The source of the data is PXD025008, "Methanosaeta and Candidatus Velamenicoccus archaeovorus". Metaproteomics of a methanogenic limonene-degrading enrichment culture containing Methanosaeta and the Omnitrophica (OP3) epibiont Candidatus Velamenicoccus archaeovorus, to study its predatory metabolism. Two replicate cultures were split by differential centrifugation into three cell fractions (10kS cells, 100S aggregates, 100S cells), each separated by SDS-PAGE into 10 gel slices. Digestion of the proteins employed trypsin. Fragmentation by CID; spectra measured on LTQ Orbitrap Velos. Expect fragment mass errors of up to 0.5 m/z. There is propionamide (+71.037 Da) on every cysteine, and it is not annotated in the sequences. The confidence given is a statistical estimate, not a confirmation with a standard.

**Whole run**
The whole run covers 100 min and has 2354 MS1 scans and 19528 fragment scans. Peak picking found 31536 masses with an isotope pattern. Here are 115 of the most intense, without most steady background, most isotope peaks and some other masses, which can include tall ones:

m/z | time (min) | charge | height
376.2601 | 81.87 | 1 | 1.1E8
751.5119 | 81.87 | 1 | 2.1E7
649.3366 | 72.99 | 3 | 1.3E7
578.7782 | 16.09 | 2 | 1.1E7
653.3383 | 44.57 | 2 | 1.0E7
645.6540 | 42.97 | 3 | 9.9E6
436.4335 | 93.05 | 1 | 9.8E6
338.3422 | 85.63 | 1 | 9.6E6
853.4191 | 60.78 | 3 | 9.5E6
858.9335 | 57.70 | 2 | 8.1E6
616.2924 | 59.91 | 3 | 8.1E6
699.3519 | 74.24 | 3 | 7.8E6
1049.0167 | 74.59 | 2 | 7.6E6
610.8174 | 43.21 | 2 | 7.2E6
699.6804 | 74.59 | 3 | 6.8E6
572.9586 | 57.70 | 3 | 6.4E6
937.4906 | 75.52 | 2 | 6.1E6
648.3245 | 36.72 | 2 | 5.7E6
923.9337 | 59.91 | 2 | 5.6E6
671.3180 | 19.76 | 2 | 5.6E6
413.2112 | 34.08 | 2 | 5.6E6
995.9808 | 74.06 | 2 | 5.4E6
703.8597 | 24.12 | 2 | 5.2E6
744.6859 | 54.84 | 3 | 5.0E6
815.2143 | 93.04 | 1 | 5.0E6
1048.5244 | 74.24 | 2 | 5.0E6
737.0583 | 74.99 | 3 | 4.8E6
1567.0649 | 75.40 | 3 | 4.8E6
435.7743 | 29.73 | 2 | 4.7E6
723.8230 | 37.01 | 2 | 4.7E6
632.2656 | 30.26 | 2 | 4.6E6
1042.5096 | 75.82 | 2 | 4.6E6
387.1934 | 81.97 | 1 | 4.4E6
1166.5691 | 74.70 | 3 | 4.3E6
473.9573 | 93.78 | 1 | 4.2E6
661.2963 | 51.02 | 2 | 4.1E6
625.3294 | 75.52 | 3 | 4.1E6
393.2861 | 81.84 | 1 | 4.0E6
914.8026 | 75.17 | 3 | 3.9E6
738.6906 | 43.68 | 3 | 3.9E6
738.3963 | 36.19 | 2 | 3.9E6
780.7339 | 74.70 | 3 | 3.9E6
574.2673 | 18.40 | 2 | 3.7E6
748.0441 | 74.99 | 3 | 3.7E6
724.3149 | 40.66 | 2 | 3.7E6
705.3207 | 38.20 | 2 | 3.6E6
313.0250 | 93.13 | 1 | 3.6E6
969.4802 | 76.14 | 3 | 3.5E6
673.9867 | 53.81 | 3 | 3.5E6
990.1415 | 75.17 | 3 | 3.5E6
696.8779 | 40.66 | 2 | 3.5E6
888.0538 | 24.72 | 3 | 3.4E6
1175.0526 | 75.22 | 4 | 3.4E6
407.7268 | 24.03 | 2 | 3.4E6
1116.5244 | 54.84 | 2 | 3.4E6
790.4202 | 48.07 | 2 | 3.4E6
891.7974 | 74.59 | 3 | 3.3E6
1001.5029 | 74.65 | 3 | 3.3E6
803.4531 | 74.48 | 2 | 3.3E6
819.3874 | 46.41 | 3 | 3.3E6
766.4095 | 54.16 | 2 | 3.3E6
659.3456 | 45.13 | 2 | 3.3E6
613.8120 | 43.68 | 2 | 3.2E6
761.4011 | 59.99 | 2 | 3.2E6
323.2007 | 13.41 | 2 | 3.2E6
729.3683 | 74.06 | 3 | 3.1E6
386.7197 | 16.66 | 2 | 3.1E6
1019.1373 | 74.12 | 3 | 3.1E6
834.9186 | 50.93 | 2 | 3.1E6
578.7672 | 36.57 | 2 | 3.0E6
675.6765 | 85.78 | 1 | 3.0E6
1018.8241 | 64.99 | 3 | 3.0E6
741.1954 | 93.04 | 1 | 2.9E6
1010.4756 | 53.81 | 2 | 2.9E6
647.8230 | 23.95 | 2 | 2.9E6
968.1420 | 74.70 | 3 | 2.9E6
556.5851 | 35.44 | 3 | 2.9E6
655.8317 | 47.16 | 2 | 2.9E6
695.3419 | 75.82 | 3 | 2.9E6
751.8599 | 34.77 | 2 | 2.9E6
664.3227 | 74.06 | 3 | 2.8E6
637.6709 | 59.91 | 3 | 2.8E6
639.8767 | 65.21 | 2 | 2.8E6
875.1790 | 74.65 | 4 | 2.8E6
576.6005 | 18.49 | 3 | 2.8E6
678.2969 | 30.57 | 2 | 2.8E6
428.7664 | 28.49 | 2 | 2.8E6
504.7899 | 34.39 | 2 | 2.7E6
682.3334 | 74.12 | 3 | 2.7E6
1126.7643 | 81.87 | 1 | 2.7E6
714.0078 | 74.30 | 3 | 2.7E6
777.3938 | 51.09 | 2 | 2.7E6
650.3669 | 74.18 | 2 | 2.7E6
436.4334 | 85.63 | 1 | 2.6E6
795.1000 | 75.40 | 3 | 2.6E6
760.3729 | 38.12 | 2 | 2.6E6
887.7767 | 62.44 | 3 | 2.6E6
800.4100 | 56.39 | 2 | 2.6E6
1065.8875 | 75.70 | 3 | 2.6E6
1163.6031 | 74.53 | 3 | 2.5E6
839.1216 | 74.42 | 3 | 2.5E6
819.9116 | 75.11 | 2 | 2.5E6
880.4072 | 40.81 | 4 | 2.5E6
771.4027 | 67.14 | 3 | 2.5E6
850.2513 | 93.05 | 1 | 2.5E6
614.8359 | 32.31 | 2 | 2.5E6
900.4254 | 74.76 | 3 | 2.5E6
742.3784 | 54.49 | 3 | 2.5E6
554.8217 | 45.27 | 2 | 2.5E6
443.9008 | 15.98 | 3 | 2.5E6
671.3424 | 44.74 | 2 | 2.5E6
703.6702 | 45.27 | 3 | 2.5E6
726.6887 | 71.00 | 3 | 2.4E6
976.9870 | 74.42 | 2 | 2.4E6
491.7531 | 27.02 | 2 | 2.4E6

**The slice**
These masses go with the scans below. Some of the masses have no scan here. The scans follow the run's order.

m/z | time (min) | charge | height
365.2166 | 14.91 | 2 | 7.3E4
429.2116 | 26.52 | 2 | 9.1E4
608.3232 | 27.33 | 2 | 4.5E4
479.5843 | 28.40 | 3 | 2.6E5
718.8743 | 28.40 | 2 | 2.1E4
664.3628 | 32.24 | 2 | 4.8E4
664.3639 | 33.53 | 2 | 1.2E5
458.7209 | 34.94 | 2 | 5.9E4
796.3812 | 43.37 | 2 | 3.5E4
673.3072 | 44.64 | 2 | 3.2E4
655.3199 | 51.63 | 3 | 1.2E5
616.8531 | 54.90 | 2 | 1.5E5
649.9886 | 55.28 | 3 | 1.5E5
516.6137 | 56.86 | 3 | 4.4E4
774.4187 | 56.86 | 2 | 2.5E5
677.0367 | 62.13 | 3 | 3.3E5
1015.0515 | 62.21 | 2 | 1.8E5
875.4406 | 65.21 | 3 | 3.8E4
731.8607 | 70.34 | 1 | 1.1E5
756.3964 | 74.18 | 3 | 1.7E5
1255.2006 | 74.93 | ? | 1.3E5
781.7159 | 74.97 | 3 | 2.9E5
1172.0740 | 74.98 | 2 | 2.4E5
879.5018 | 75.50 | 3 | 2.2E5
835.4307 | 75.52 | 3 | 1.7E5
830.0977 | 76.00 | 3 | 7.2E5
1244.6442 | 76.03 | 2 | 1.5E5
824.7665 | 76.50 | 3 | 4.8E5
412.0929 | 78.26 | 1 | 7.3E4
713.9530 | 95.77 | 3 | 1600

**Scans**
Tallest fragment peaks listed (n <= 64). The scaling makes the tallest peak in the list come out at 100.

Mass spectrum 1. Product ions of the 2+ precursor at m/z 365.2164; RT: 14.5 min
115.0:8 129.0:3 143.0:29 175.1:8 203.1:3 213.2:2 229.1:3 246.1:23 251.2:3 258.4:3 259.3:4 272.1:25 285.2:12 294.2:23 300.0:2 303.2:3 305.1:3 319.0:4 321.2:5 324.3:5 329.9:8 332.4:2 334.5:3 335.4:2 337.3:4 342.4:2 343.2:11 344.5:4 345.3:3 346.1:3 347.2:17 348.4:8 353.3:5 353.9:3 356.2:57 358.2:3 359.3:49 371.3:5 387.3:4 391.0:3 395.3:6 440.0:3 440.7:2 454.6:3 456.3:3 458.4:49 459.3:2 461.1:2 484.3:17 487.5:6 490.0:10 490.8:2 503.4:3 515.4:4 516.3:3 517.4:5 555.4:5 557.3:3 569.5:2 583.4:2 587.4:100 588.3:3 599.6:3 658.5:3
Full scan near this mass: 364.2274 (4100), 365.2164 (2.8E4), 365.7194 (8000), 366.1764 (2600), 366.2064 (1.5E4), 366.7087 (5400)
Fragment ions: 175.1: y(1) +R, 246.1: y(2) +A, 359.3: y(3) +L, 458.4: y(4) +V, 587.4: y(5) +E, 294.2: y(5)²⁺, 143.0: b(2) +AA, 272.1: b(3) +E, 371.3: b(4) +V, 484.3: b(5) +L, 555.4: b(6) +A, 229.1: y(2)-NH3, 569.5: y(5)-H2O, 353.3: b(4)-H2O, 115.0: a(2), 343.2: a(4), 356.2: precursor-H2O²⁺, 459.3: y(4)+i, 588.3: y(5)+i
Putative peptide: AAEVLAR (0.99)

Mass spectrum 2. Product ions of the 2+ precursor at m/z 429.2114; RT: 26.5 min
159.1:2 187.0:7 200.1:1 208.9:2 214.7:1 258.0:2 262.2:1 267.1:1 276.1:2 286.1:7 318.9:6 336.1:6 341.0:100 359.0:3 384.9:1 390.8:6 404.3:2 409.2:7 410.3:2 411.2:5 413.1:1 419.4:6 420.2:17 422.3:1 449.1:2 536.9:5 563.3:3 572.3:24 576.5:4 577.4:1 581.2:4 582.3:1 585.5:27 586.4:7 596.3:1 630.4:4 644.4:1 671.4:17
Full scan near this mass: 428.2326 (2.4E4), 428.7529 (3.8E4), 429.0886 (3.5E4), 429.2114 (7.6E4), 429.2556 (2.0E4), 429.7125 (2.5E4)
Fragment ions: 409.2: y(3) +FSR, 572.3: y(4) +Y, 671.4: y(5) +V, 336.1: y(5)²⁺, 187.0: b(2) +GE, 286.1: b(3) +V, 449.1: b(4) +Y, 420.2: precursor-H2O²⁺, 410.3: y(3)+i
Putative peptide: GEVYFSR (0.98)

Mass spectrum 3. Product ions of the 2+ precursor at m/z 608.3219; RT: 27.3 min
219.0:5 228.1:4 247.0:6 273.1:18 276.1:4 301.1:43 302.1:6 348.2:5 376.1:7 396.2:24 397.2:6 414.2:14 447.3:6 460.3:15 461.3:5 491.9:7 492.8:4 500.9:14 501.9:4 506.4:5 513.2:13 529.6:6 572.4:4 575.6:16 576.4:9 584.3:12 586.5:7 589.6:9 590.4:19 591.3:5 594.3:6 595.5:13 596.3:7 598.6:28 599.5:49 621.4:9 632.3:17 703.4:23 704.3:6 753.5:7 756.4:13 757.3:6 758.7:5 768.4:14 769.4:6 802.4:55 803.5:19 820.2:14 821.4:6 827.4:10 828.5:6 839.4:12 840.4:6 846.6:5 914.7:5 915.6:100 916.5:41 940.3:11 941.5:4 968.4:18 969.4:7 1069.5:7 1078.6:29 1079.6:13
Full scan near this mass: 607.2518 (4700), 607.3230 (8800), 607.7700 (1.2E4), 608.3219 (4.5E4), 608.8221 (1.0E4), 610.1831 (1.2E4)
Fragment ions: 276.1: y(2) +EK, 460.3: y(4) +AI, 632.3: y(6) +GD, 703.4: y(7) +A, 802.4: y(8) +V, 915.6: y(9) +I, 1078.6: y(10) +Y, 301.1: b(2) +HY, 414.2: b(3) +I, 513.2: b(4) +V, 584.3: b(5) +A, 756.4: b(7) +GD, 827.4: b(8) +A, 1069.5: b(10) +IE, 396.2: b(3)-H2O, 273.1: a(2), 599.5: precursor-H2O²⁺, 461.3: y(4)+i, 704.3: y(7)+i, 757.3: b(7)+i, 803.5: y(8)+i, 828.5: b(8)+i, 916.5: y(9)+i, 1079.6: y(10)+i
Putative peptide: HYIVAGDAIEK (0.99)

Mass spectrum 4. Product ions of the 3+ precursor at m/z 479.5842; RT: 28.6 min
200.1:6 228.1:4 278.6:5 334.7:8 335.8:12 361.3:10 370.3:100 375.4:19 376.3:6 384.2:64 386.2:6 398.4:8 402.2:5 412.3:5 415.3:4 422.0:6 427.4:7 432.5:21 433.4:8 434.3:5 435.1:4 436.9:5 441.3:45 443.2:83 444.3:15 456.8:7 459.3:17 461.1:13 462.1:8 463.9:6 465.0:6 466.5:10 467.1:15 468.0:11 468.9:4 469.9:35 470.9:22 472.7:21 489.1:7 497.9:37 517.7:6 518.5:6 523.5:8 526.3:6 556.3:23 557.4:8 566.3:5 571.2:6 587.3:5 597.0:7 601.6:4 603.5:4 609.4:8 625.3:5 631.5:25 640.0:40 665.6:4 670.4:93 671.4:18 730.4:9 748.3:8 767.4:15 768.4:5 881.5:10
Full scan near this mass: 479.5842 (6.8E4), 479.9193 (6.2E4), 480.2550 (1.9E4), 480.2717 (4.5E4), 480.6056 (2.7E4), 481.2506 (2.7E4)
Fragment ions: 386.2: y(3) +NPR, 556.3: y(5) +IG, 278.6: y(5)²⁺, 670.4: y(6) +N, 335.8: y(6)²⁺, 566.3: y(10)²⁺, 640.0: y(11)²⁺ +F, 571.2: b(5), 334.7: b(6)²⁺ +P, 767.4: b(7) +V, 384.2: b(7)²⁺, 881.5: b(8) +N, 441.3: b(8)²⁺, 526.3: b(10)²⁺ +IG, 375.4: b(7)-H2O²⁺, 443.2: y(4) or b(4), 497.9: y(9)²⁺ or b(9)²⁺, 557.4: y(5)+i, 671.4: y(6)+i, 768.4: b(7)+i
Putative peptide: SAFHQPVNIGNPR (0.99)

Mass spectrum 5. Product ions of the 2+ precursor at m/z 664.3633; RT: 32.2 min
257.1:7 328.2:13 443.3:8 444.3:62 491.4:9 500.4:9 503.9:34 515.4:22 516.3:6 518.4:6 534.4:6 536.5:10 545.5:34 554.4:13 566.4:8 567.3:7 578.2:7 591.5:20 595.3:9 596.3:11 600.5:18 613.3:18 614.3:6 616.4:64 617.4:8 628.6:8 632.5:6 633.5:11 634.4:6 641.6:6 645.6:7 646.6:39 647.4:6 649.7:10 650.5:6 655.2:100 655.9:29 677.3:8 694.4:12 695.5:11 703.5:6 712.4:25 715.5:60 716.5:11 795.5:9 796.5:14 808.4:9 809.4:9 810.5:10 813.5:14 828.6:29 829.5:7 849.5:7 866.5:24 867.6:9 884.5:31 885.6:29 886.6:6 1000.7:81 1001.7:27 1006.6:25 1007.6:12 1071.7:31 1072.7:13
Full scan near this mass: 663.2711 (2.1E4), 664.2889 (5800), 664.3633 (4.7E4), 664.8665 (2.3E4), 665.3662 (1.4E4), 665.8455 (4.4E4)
Fragment ions: 444.3: y(4), 515.4: y(5) +A, 616.4: y(6) +T, 715.5: y(7) +V, 828.6: y(8) +L, 885.6: y(9) +G, 1000.7: y(10) +D, 1071.7: y(11) +A, 536.5: y(11)²⁺, 600.5: y(12)²⁺ +Q, 257.1: b(3) +AGQ, 328.2: b(4) +A, 443.3: b(5) +D, 613.3: b(7) +GL, 712.4: b(8) +V, 813.5: b(9) +T, 884.5: b(10) +A, 595.3: b(7)-H2O, 596.3: b(7)-NH3, 694.4: b(8)-H2O, 795.5: b(9)-H2O, 796.5: b(9)-NH3, 866.5: b(10)-H2O, 655.2: precursor-H2O²⁺, 516.3: y(5)+i, 614.3: b(7)+i, 617.4: y(6)+i, 716.5: y(7)+i, 829.5: y(8)+i, 886.6: y(9)+i, 1001.7: y(10)+i, 1072.7: y(11)+i
Putative peptide: AGQADGLVTAPISK (0.99)

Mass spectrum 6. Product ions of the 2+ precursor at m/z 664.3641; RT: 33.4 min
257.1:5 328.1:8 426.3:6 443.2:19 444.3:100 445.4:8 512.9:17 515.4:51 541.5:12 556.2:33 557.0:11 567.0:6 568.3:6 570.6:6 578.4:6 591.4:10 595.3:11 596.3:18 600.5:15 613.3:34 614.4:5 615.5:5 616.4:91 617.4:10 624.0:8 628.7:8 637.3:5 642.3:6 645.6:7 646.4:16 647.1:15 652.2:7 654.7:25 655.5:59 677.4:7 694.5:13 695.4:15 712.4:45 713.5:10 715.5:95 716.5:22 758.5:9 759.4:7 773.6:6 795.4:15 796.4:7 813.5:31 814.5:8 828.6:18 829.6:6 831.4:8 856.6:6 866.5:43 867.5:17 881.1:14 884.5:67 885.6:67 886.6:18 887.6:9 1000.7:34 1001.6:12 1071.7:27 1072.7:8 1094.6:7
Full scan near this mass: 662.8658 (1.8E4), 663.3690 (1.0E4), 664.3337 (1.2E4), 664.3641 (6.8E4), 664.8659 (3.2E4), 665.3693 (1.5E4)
The same precursor as scan 5. The peaks in common include that scan's y(5), y(6), y(7), y(8), y(9), y(10), y(11) and y(12)²⁺.
Fragment ions: 444.3: y(4), 515.4: y(5) +A, 616.4: y(6) +T, 715.5: y(7) +V, 828.6: y(8) +L, 885.6: y(9) +G, 1000.7: y(10) +D, 1071.7: y(11) +A, 600.5: y(12)²⁺ +Q, 257.1: b(3) +AGQ, 328.1: b(4) +A, 443.2: b(5) +D, 613.3: b(7) +GL, 712.4: b(8) +V, 813.5: b(9) +T, 884.5: b(10) +A, 1094.6: b(12) +PI, 595.3: b(7)-H2O, 596.3: b(7)-NH3, 694.5: b(8)-H2O, 695.4: b(8)-NH3, 795.4: b(9)-H2O, 866.5: b(10)-H2O, 856.6: a(10), 655.5: precursor-H2O²⁺, 445.4: y(4)+i, 614.4: b(7)+i, 617.4: y(6)+i, 713.5: b(8)+i, 716.5: y(7)+i, 814.5: b(9)+i, 829.6: y(8)+i, 886.6: y(9)+i, 1001.6: y(10)+i, 1072.7: y(11)+i
Putative peptide: AGQADGLVTAPISK (0.99)

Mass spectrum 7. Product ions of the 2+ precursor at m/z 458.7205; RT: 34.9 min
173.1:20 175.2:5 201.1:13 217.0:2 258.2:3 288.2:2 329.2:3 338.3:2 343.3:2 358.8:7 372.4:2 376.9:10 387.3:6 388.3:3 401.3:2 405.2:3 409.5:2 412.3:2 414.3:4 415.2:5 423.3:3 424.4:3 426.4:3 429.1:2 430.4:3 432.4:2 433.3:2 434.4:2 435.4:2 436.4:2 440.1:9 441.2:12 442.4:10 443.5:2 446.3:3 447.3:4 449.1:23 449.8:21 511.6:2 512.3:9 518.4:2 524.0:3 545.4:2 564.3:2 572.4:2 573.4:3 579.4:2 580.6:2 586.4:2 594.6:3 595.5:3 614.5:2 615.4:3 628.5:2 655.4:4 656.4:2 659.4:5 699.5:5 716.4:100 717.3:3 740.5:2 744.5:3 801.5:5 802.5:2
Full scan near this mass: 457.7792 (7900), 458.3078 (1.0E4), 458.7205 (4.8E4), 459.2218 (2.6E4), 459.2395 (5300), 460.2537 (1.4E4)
Fragment ions: 175.2: y(1) +R, 512.3: y(3) +CY, 659.4: y(4) +F, 716.4: y(5) +G, 358.8: y(5)²⁺, 415.2: y(6)²⁺ +I, 201.1: b(2) +SI, 258.2: b(3) +G, 405.2: b(4) +F, 387.3: b(4)-H2O, 173.1: a(2), 449.8: precursor-H2O²⁺, 717.3: y(5)+i
Putative peptide: SIGFCYR (0.99)

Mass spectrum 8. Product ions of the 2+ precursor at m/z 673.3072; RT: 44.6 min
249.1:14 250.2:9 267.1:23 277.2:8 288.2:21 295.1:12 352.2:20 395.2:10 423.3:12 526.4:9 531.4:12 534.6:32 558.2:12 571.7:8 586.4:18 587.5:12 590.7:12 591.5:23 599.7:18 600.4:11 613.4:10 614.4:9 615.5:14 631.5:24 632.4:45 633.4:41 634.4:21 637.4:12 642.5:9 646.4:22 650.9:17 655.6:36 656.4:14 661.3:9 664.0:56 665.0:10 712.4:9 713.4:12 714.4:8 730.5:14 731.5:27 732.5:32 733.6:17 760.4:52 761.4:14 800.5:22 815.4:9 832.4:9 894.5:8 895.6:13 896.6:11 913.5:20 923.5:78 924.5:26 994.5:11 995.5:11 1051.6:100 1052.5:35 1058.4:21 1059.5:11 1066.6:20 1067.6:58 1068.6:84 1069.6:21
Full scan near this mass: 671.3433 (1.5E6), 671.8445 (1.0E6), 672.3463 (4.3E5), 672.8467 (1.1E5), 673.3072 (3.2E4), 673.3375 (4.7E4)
Fragment ions: 288.2: y(2) +LR, 531.4: y(4) +QD, 646.4: y(5) +D, 760.4: y(6) +N, 923.5: y(7) +Y, 994.5: y(8) +A, 1051.6: y(9) +G, 526.4: y(9)²⁺, 295.1: b(2) +FF, 352.2: b(3) +G, 423.3: b(4) +A, 586.4: b(5) +Y, 815.4: b(7) +ND, 1058.4: b(9) +QD, 277.2: b(2)-H2O, 267.1: a(2), 395.2: a(4), 664.0: precursor-H2O²⁺, 761.4: y(6)+i, 924.5: y(7)+i, 1052.5: y(9)+i, 1059.5: b(9)+i
Putative peptide: FFGAYNDQDLR (0.90)

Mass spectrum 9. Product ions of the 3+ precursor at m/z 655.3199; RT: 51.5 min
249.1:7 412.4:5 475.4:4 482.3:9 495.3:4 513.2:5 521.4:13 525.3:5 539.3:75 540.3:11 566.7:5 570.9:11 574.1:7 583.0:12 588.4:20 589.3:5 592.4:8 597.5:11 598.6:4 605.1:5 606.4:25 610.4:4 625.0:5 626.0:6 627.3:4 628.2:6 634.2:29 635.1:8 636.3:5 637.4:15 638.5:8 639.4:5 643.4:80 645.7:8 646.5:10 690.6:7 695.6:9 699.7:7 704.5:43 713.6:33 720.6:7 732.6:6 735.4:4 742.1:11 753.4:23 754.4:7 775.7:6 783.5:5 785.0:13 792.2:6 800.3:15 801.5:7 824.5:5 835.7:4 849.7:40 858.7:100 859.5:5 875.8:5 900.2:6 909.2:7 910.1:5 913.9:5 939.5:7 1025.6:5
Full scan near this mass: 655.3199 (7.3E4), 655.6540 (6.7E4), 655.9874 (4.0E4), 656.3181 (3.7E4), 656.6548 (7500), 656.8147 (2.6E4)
Fragment ions: 482.3: y(4), 539.3: y(5) +G, 753.4: y(7) +TL, 824.5: y(8) +A, 939.5: y(9) +D, 583.0: y(12)²⁺ +PGA, 720.6: y(14)²⁺ +KF, 785.0: y(15)²⁺ +E, 858.7: y(16)²⁺ +F, 249.1: b(2) +FT, 800.3: b(6), 1025.6: b(9) +PGA, 570.9: b(10)²⁺ +D, 713.6: b(13)²⁺ +ATL, 742.1: b(14)²⁺ +G, 521.4: y(5)-H2O, 735.4: y(7)-H2O, 849.7: y(16)-H2O²⁺, 597.5: b(11)-H2O²⁺, 704.5: b(13)-H2O²⁺, 606.4: b(11)²⁺ or y(17)³⁺, 540.3: y(5)+i, 754.4: y(7)+i, 801.5: b(6)+i
Putative peptide: FTFEKFPGADATLGTSM[Oxidation]K (0.99)

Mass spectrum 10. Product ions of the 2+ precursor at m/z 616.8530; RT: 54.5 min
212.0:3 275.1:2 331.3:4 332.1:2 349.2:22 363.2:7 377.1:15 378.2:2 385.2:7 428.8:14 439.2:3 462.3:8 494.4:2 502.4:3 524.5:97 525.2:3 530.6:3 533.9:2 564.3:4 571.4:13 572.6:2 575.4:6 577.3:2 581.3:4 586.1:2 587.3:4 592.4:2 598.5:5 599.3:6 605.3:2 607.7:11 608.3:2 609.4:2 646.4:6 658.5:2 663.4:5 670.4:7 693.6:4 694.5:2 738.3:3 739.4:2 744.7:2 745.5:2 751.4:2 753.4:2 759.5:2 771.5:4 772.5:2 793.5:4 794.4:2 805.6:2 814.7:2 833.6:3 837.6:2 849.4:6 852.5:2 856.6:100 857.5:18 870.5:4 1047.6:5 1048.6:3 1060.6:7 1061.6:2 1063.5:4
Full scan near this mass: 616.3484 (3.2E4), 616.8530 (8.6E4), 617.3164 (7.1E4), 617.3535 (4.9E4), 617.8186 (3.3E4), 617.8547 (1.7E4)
Fragment ions: 363.2: y(3) +STR, 462.3: y(4) +V, 575.4: y(5) +L, 646.4: y(6) +A, 759.5: y(7) +I, 856.6: y(8) +P, 428.8: y(8)²⁺, 502.4: y(9)²⁺ +F, 1060.6: y(10) +G, 377.1: b(4), 587.3: b(6) +PI, 771.5: b(8) +AL, 870.5: b(9) +V, 212.0: b(3)-H2O, 753.4: b(8)-H2O, 852.5: b(9)-H2O, 349.2: a(4), 607.7: precursor-H2O²⁺, 378.2: b(4)+i, 772.5: b(8)+i, 857.5: y(8)+i, 1061.6: y(10)+i
Putative peptide: ATGFPIALVSTR (0.99)

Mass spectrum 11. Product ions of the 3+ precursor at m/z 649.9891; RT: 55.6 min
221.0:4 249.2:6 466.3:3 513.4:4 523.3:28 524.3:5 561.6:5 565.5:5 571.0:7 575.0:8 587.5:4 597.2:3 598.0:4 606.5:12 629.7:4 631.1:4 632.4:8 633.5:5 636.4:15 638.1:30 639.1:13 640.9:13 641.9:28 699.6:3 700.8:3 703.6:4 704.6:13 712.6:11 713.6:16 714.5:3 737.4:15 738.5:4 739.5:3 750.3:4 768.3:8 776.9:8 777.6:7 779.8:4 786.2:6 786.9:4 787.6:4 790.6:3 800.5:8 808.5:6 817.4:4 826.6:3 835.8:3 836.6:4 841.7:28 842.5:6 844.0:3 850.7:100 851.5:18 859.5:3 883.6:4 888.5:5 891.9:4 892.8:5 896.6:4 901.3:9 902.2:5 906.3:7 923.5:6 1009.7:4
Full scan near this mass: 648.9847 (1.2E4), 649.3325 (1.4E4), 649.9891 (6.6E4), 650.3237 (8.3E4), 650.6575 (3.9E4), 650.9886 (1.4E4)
Against scan 9, this peptide measures about 15.99 Da lighter. The peaks in common include scan 9's b(2), b(6) and b(13)²⁺. Moved by the same mass: that scan's y(4) to 466.3, y(5) to 523.3, y(7) to 737.4, y(8) to 808.5, y(9) to 923.5.
Fragment ions: 466.3: y(4), 523.3: y(5) +G, 636.4: y(6) +L, 737.4: y(7) +T, 808.5: y(8) +A, 923.5: y(9) +D, 575.0: y(12)²⁺ +PGA, 712.6: y(14)²⁺ +KF, 850.7: y(16)²⁺ +FE, 249.2: b(2) +FT, 800.5: b(6), 513.4: b(9)²⁺ +PGA, 606.5: b(11)²⁺ +DA, 713.6: b(13)²⁺ +TL, 841.7: y(16)-H2O²⁺, 704.6: b(13)-H2O²⁺, 901.3: y(17)²⁺ or b(17)²⁺, 524.3: y(5)+i, 738.5: y(7)+i
Putative peptide: FTFEKFPGADATLGTSMK (0.99)

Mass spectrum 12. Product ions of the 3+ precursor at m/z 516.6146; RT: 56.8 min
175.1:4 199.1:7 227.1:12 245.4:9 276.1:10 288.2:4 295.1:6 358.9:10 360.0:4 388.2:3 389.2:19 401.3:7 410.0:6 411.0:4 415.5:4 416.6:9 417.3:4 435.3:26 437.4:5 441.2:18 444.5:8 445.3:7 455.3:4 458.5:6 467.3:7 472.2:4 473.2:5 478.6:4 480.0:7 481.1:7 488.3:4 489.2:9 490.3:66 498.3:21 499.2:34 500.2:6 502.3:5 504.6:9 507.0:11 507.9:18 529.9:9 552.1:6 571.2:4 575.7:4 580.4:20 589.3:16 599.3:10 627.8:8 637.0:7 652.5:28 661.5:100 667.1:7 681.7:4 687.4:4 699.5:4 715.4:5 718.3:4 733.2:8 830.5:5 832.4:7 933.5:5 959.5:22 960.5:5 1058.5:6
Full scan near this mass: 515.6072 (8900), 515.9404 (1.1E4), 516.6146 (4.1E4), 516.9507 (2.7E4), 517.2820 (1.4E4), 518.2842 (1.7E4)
Fragment ions: 175.1: y(1) +R, 276.1: y(2) +T, 389.2: y(3) +I, 490.3: y(4) +T, 589.3: y(5) +V, 295.1: y(5)²⁺, 718.3: y(6) +E, 417.3: y(7)²⁺ +D, 499.2: y(8)²⁺ +Y, 661.5: y(11)²⁺ +PID, 227.1: b(2) +IL, 437.4: b(4) +PI, 715.4: b(6) +DY, 830.5: b(7) +D, 959.5: b(8) +E, 1058.5: b(9) +V, 529.9: b(9)²⁺, 580.4: b(10)²⁺ +T, 637.0: b(11)²⁺ +I, 473.2: y(4)-NH3, 652.5: y(11)-H2O²⁺, 627.8: b(11)-H2O²⁺, 199.1: a(2), 960.5: b(8)+i
Putative peptide: ILPIDYDEVTITR (0.99)

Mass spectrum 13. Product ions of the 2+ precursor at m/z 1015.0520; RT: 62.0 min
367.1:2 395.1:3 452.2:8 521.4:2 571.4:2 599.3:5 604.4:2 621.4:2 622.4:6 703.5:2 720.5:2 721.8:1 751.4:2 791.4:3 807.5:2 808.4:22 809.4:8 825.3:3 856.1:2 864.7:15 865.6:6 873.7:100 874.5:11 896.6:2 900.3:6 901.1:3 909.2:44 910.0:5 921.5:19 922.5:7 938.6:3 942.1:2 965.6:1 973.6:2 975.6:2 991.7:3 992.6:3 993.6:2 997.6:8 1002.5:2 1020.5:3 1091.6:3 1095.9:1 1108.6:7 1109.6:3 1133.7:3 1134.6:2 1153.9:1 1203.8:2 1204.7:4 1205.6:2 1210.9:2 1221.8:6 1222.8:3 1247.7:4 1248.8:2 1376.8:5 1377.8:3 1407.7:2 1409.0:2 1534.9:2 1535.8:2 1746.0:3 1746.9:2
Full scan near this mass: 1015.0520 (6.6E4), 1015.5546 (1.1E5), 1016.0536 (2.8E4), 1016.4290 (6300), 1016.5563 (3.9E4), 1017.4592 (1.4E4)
Fragment ions: 521.4: y(4), 622.4: y(5) +T, 751.4: y(6) +E, 808.4: y(7) +G, 921.5: y(8) +I, 1020.5: y(9) +V, 1133.7: y(10) +L, 1247.7: y(11) +N, 1376.8: y(12) +E, 1746.0: y(16), 873.7: y(16)²⁺, 909.2: y(17)²⁺ +A, 1108.6: b(11), 1221.8: b(12) +I, 1407.7: b(14) +GE, 791.4: y(7)-NH3, 864.7: y(16)-H2O²⁺, 991.7: b(10)-H2O, 992.6: b(10)-NH3, 1091.6: b(11)-NH3, 1204.7: b(12)-NH3, 809.4: y(7)+i, 922.5: y(8)+i, 993.6: b(10)-NH3+i, 1109.6: b(11)+i, 1134.6: y(10)+i, 1205.6: b(12)-NH3+i, 1222.8: b(12)+i, 1248.8: y(11)+i, 1377.8: y(12)+i, 1746.9: y(16)+i
Putative peptide: VLAPNGTENLVIGETFNIK (0.99)

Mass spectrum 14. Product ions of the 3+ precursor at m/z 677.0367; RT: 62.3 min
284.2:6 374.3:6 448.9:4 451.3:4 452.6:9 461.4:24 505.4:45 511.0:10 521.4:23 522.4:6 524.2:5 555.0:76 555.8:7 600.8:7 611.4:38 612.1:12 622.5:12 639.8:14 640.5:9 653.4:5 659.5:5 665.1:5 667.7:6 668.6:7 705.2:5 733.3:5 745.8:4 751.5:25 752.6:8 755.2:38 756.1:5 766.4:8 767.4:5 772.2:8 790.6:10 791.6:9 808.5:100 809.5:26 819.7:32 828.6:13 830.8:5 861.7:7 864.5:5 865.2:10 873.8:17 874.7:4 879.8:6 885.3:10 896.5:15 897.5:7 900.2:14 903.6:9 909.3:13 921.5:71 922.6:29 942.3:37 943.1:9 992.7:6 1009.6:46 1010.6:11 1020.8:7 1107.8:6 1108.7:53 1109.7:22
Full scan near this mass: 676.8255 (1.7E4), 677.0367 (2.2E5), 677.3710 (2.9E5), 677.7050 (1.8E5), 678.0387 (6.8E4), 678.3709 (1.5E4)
Same neutral mass as scan 13, at another charge and at about the same time. Recurring here: scan 13's b(11), y(4), y(5), y(6), y(7), y(8), y(16)²⁺ and y(17)²⁺.
Fragment ions: 374.3: y(3) +NIK, 521.4: y(4) +F, 622.5: y(5) +T, 751.5: y(6) +E, 808.5: y(7) +G, 921.5: y(8) +I, 461.4: y(8)²⁺, 511.0: y(9)²⁺ +V, 873.8: y(16)²⁺, 909.3: y(17)²⁺ +A, 284.2: b(3) +VLA, 653.4: b(7), 896.5: b(9) +EN, 448.9: b(9)²⁺, 1009.6: b(10) +L, 505.4: b(10)²⁺, 1108.7: b(11) +V, 555.0: b(11)²⁺, 611.4: b(12)²⁺ +I, 639.8: b(13)²⁺ +G, 755.2: b(15)²⁺ +ET, 828.6: b(16)²⁺ +F, 885.3: b(17)²⁺ +N, 942.3: b(18)²⁺ +I, 790.6: y(7)-H2O, 903.6: y(8)-H2O, 864.5: y(16)-H2O²⁺, 900.2: y(17)-H2O²⁺, 819.7: b(16)-H2O²⁺, 522.4: y(4)+i, 752.6: y(6)+i, 809.5: y(7)+i, 897.5: b(9)+i, 922.6: y(8)+i, 1010.6: b(10)+i, 1109.7: b(11)+i
Putative peptide: VLAPNGTENLVIGETFNIK (0.99)

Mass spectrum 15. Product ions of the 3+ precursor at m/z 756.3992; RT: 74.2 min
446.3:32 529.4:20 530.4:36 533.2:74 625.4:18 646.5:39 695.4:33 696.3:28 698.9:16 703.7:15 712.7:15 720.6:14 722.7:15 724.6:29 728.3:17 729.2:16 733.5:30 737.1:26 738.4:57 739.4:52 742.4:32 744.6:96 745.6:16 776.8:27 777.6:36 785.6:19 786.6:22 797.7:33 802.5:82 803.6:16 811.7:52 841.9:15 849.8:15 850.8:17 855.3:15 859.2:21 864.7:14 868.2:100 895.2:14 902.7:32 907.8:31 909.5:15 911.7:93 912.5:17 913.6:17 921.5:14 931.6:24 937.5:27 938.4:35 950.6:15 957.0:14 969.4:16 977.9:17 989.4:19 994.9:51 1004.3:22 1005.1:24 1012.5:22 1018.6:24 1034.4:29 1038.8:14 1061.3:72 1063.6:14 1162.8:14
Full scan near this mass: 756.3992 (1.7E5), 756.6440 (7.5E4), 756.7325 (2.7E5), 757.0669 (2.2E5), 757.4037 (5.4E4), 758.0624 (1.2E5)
Fragment ions: 446.3: y(3) +WLK, 533.2: y(4) +S, 646.5: y(5) +L, 802.5: y(7) +GV, 931.6: y(8) +E, 1018.6: y(9) +S, 530.4: y(14)³⁺, 977.9: y(17)²⁺ +YSD, 1034.4: y(18)²⁺ +L, 1162.8: b(10), 625.4: b(11)²⁺ +S, 733.5: b(13)²⁺ +SE, 811.7: b(15)²⁺ +GV, 868.2: b(16)²⁺ +L, 911.7: b(17)²⁺ +S, 1061.3: b(19)²⁺ +WL, 913.6: y(8)-H2O, 803.6: y(7)+i
Putative peptide: AELYSDKIELSSEGVLSWLK (0.99)

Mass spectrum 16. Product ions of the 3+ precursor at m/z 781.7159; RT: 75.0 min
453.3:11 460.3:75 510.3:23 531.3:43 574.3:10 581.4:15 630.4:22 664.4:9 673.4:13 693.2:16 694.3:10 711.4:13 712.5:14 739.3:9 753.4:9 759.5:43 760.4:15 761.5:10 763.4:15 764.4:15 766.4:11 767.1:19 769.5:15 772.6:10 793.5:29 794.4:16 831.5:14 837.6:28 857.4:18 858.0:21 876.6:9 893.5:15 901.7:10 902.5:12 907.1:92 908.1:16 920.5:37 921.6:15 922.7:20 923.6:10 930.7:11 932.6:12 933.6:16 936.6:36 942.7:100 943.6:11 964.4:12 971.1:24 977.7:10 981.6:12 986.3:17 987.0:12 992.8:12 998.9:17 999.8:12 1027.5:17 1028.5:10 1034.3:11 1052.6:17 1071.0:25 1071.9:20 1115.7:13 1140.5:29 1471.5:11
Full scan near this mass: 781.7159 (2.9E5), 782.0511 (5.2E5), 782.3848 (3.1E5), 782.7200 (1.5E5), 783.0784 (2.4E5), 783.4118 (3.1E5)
Fragment ions: 460.3: y(4), 531.3: y(5) +A, 630.4: y(6) +V, 759.5: y(7) +E, 712.5: y(13)²⁺, 936.6: y(17)²⁺, 920.5: b(9), 1140.5: b(11) +GY, 857.4: b(16)²⁺, 907.1: b(17)²⁺ +V, 942.7: b(18)²⁺ +A, 971.1: b(19)²⁺ +G, 1027.5: b(20)²⁺ +L, 902.5: b(9)-H2O, 933.6: b(18)-H2O²⁺, 760.4: y(7)+i, 921.6: b(9)+i
Putative peptide: ASSLIGDLYGYSEDIEVAGLDR (0.99)

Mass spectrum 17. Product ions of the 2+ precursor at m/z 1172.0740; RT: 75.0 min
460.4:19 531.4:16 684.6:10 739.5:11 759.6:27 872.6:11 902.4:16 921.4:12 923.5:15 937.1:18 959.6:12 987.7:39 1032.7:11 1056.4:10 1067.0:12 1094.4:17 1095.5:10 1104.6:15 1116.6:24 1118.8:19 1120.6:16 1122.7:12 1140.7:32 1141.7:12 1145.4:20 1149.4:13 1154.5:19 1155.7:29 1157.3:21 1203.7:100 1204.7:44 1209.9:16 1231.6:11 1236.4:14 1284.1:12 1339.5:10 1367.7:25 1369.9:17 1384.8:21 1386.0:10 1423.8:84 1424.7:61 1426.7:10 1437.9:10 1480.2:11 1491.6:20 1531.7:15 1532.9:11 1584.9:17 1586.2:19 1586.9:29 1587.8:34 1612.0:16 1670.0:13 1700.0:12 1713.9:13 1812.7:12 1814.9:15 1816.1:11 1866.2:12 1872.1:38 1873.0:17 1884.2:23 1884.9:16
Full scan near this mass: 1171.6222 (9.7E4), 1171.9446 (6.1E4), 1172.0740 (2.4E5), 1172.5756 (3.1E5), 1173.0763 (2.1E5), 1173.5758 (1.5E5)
The same neutral mass as scan 16, at another charge and at about the same time. The peaks in common include scan 16's b(11), y(4), y(5) and y(7).
Fragment ions: 460.4: y(4), 531.4: y(5) +A, 759.6: y(7) +EV, 872.6: y(8) +I, 987.7: y(9) +D, 1116.6: y(10) +E, 1203.7: y(11) +S, 1423.8: y(13) +GY, 1586.9: y(14) +Y, 1700.0: y(15) +L, 1814.9: y(16) +D, 1872.1: y(17) +G, 1140.7: b(11), 1584.9: b(15), 1713.9: b(16) +E, 1884.2: b(18) +VA, 739.5: b(8)-H2O, 902.4: b(9)-H2O, 959.6: b(10)-H2O, 1122.7: b(11)-H2O, 1141.7: b(11)+i, 1204.7: y(11)+i, 1424.7: y(13)+i, 1587.8: y(14)+i, 1816.1: y(16)+i, 1873.0: y(17)+i
Putative peptide: ASSLIGDLYGYSEDIEVAGLDR (0.99)

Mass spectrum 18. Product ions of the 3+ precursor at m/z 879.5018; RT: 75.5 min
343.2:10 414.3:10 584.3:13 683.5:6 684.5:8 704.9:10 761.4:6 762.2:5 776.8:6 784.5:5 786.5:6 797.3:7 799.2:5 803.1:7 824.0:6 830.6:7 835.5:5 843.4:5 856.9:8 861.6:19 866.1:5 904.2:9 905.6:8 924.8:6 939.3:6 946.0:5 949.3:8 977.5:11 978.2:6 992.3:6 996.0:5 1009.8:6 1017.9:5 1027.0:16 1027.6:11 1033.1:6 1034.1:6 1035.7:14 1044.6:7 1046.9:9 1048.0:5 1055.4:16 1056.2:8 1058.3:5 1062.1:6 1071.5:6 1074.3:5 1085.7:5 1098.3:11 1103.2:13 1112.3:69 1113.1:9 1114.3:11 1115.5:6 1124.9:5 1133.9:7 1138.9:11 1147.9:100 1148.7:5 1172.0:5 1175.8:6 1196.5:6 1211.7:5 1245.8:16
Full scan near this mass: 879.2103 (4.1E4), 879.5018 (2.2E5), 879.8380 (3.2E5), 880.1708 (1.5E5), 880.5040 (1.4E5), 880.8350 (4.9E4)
Fragment ions: 343.2: y(3) +PVK, 414.3: y(4) +A, 584.3: y(6) +GL, 683.5: y(7) +V, 830.6: y(8) +F, 1044.6: y(10) +DV, 776.8: y(15)²⁺, 905.6: y(17)²⁺ +KE, 949.3: y(18)²⁺ +S, 704.9: b(13)²⁺, 761.4: b(14)²⁺ +I, 904.2: b(17)²⁺ +ADV, 977.5: b(18)²⁺ +F, 1027.0: b(19)²⁺ +V, 1055.4: b(20)²⁺ +G, 1112.3: b(21)²⁺ +L, 1147.9: b(22)²⁺ +A, 1245.8: b(24)²⁺ +PV, 1103.2: b(21)-H2O²⁺, 1046.9: b(20)-H2O²⁺ or b(20)-NH3²⁺
Putative peptide: DVDILIASKEPQVIADVFVGLAPVK (0.99)

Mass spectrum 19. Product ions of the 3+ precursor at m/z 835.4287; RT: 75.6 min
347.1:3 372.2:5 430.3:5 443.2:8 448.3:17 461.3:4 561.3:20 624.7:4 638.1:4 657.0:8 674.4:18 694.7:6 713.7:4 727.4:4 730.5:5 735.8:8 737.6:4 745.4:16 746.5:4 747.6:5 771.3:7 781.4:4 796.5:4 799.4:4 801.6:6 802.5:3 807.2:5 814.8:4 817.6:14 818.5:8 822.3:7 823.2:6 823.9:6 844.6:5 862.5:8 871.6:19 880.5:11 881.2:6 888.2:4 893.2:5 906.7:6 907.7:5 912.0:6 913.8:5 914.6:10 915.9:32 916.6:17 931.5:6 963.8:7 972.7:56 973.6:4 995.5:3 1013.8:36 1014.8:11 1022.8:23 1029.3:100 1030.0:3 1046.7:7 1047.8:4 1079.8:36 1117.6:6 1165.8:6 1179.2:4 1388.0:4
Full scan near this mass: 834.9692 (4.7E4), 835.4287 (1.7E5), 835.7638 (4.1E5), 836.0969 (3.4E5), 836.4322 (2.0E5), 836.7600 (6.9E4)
Fragment ions: 347.1: y(3) +DGR, 448.3: y(4) +T, 561.3: y(5) +I, 674.4: y(6) +L, 745.4: y(7) +A, 844.6: y(8) +V, 1046.7: y(10) +DS, 1117.6: y(11) +A, 888.2: y(18)²⁺, 1022.8: y(21)²⁺ +PTA, 461.3: b(4), 730.5: b(7) +PTA, 880.5: b(18)²⁺, 915.9: b(19)²⁺ +A, 972.7: b(20)²⁺ +L, 1029.3: b(21)²⁺ +I, 1079.8: b(22)²⁺ +T, 1165.8: b(24)²⁺ +DG, 430.3: y(4)-H2O, 372.2: b(3)-H2O, 443.2: b(4)-H2O, 871.6: b(18)-H2O²⁺, 1013.8: y(21)-H2O²⁺ or b(10), 1047.8: y(10)+i
Putative peptide: EM[Oxidation]LAPTAAIVGM[Oxidation]GLADSVALITDGR (0.99)

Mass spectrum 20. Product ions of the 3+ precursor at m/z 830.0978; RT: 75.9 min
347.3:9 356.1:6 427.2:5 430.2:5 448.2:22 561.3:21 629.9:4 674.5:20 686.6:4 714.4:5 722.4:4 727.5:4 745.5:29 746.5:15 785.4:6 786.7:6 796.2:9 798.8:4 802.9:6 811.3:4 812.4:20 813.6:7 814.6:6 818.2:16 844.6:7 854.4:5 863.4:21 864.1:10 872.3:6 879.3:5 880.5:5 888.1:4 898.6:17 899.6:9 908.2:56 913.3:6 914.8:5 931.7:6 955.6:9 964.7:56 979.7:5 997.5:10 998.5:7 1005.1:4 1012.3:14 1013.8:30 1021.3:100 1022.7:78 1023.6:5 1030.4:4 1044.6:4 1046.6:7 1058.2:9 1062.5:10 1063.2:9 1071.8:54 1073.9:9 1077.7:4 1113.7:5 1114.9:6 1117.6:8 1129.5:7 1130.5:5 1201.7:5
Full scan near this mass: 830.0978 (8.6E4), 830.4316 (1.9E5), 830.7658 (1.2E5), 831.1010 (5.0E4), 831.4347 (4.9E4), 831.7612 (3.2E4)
Compared with scan 19, this peptide measures about 15.99 Da lighter. The peaks in common include that scan's y(5), y(6), y(7), y(8), y(10), y(11), y(18)²⁺ and y(21)²⁺. Shifted by that mass, divided by the ion's charge: that scan's b(7) to 714.4, b(19)²⁺ to 908.2, b(20)²⁺ to 964.7, b(21)²⁺ to 1021.3, b(22)²⁺ to 1071.8.
Fragment ions: 347.3: y(3) +DGR, 448.2: y(4) +T, 561.3: y(5) +I, 674.5: y(6) +L, 745.5: y(7) +A, 844.6: y(8) +V, 931.7: y(9) +S, 1046.6: y(10) +D, 1117.6: y(11) +A, 796.2: y(16)²⁺, 888.1: y(18)²⁺ +AI, 1022.7: y(21)²⁺ +PTA, 1058.2: y(22)²⁺ +A, 1114.9: y(23)²⁺ +L, 714.4: b(7), 785.4: b(8) +A, 898.6: b(9) +I, 997.5: b(10) +V, 1201.7: b(12) +GM[Oxidation], 629.9: b(13)²⁺ +G, 908.2: b(19)²⁺, 964.7: b(20)²⁺ +L, 1021.3: b(21)²⁺ +I, 1071.8: b(22)²⁺ +T, 430.2: y(4)-H2O, 727.5: y(7)-H2O, 1013.8: y(21)-H2O²⁺, 427.2: b(4)-H2O, 880.5: b(9)-H2O, 955.6: b(20)-H2O²⁺, 1012.3: b(21)-H2O²⁺, 1062.5: b(22)-H2O²⁺, 899.6: b(9)+i, 998.5: b(10)+i
Putative peptide: EMLAPTAAIVGM[Oxidation]GLADSVALITDGR (0.99)

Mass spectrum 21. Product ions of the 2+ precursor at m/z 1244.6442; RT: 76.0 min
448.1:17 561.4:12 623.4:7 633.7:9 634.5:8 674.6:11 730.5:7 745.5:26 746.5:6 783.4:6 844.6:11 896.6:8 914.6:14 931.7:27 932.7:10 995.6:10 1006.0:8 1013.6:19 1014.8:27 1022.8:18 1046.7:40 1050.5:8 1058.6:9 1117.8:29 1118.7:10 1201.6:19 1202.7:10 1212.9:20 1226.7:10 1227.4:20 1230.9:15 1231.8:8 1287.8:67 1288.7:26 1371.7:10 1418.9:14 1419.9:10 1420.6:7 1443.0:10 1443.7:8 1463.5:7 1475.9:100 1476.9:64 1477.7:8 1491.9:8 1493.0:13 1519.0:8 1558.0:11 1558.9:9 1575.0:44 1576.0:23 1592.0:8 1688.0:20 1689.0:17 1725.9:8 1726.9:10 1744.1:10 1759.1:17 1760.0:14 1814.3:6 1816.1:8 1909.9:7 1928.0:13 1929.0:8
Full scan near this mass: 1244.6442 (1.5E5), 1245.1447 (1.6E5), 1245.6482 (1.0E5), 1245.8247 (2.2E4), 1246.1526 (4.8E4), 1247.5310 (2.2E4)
Same neutral mass as scan 20, in a different charge state and at about the same time. A modification may sit on another residue here, which would move the fragments between the two sites. Recurring here: that scan's b(12), y(5), y(6), y(7), y(8), y(9), y(10) and y(11).
Fragment ions: 561.4: y(5), 674.6: y(6) +L, 745.5: y(7) +A, 844.6: y(8) +V, 931.7: y(9) +S, 1046.7: y(10) +D, 1117.8: y(11) +A, 1230.9: y(12) +L, 1287.8: y(13) +G, 1418.9: y(14) +M, 1475.9: y(15) +G, 1575.0: y(16) +V, 1688.0: y(17) +I, 1759.1: y(18) +A, 1014.8: y(21)²⁺ +PTA, 1050.5: y(22)²⁺ +A, 730.5: b(7), 914.6: b(9) +AI, 1013.6: b(10) +V, 1201.6: b(12) +GM, 1371.7: b(14) +GL, 1443.0: b(15) +A, 1744.1: b(18) +DSV, 1928.0: b(20) +AL, 783.4: b(8)-H2O, 896.6: b(9)-H2O, 995.6: b(10)-H2O, 1725.9: b(18)-H2O, 1558.0: b(16) or y(16)-NH3, 746.5: y(7)+i, 932.7: y(9)+i, 1118.7: y(11)+i, 1202.7: b(12)+i, 1231.8: y(12)+i, 1288.7: y(13)+i, 1419.9: y(14)+i, 1476.9: y(15)+i, 1576.0: y(16)+i, 1689.0: y(17)+i, 1726.9: b(18)-H2O+i, 1760.0: y(18)+i, 1929.0: b(20)+i
Putative peptide: EM[Oxidation]LAPTAAIVGMGLADSVALITDGR (0.99)

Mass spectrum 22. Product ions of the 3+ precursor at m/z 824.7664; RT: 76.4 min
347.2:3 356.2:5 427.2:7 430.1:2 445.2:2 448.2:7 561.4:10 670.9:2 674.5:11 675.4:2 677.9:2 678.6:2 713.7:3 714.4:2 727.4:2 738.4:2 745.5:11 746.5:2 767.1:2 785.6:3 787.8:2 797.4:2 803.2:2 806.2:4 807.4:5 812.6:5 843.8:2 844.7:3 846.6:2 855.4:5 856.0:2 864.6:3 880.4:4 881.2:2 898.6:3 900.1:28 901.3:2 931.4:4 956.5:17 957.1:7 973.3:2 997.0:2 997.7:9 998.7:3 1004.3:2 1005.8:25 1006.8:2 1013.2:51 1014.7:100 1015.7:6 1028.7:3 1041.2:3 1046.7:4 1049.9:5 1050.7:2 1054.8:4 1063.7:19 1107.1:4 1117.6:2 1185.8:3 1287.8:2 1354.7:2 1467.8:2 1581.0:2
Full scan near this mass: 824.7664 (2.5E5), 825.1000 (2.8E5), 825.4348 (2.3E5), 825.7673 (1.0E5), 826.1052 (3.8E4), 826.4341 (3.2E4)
Against scan 20, the neutral mass is about 15.99 Da lighter. Shared peaks include scan 20's y(3), y(4), y(5), y(6), y(7), y(9), y(10) and y(11). Moved by the same mass, divided by the ion's charge: scan 20's b(12) to 1185.8, b(19)²⁺ to 900.1, b(20)²⁺ to 956.5, b(21)²⁺ to 1013.2, b(22)²⁺ to 1063.7.
Fragment ions: 347.2: y(3) +DGR, 448.2: y(4) +T, 561.4: y(5) +I, 674.5: y(6) +L, 745.5: y(7) +A, 931.4: y(9) +SV, 1046.7: y(10) +D, 1117.6: y(11) +A, 1287.8: y(13) +GL, 1014.7: y(21)²⁺, 445.2: b(4), 714.4: b(7) +PTA, 785.6: b(8) +A, 898.6: b(9) +I, 997.7: b(10) +V, 1185.8: b(12) +GM, 678.6: b(14)²⁺ +GL, 864.6: b(18)²⁺, 900.1: b(19)²⁺ +A, 956.5: b(20)²⁺ +L, 1013.2: b(21)²⁺ +I, 1063.7: b(22)²⁺ +T, 1028.7: y(10)-H2O, 1005.8: y(21)-H2O²⁺, 1041.2: y(22)-H2O²⁺, 356.2: b(3)-H2O, 427.2: b(4)-H2O, 675.4: y(6)+i, 746.5: y(7)+i, 998.7: b(10)+i
Putative peptide: EMLAPTAAIVGMGLADSVALITDGR (0.99)

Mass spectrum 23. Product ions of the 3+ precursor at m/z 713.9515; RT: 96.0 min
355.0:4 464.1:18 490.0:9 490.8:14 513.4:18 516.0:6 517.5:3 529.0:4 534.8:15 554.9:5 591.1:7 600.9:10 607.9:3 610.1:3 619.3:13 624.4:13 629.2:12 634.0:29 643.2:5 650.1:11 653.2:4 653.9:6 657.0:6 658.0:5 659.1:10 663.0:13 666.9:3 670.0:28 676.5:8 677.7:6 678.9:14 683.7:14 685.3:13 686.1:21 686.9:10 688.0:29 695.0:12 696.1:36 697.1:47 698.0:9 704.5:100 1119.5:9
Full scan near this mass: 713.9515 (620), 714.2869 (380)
Fragment ions: -
Putative peptide: no confident match

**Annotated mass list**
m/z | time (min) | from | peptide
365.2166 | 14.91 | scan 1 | AAEVLAR
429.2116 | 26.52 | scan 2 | GEVYFSR
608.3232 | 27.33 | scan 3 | HYIVAGDAIEK
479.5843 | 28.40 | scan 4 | SAFHQPVNIGNPR
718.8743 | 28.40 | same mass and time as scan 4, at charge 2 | SAFHQPVNIGNPR
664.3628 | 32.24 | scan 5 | AGQADGLVTAPISK
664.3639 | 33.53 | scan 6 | AGQADGLVTAPISK
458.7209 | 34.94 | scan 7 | SIGFCYR
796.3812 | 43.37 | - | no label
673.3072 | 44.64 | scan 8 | FFGAYNDQDLR
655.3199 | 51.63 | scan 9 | FTFEKFPGADATLGTSM[Oxidation]K
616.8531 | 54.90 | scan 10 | ATGFPIALVSTR
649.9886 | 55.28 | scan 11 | FTFEKFPGADATLGTSMK
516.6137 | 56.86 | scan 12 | ILPIDYDEVTITR
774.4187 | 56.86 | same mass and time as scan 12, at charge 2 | ILPIDYDEVTITR
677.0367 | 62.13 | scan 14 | VLAPNGTENLVIGETFNIK
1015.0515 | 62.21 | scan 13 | VLAPNGTENLVIGETFNIK
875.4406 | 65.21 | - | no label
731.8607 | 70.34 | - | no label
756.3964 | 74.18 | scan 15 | AELYSDKIELSSEGVLSWLK
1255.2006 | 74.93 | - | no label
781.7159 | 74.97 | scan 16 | ASSLIGDLYGYSEDIEVAGLDR
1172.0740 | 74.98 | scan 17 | ASSLIGDLYGYSEDIEVAGLDR
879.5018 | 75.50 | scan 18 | DVDILIASKEPQVIADVFVGLAPVK
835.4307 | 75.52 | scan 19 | EM[Oxidation]LAPTAAIVGM[Oxidation]GLADSVALITDGR
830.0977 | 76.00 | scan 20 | EMLAPTAAIVGM[Oxidation]GLADSVALITDGR
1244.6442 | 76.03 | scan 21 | EM[Oxidation]LAPTAAIVGMGLADSVALITDGR
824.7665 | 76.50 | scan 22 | EMLAPTAAIVGMGLADSVALITDGR
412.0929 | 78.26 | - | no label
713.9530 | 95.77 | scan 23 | no label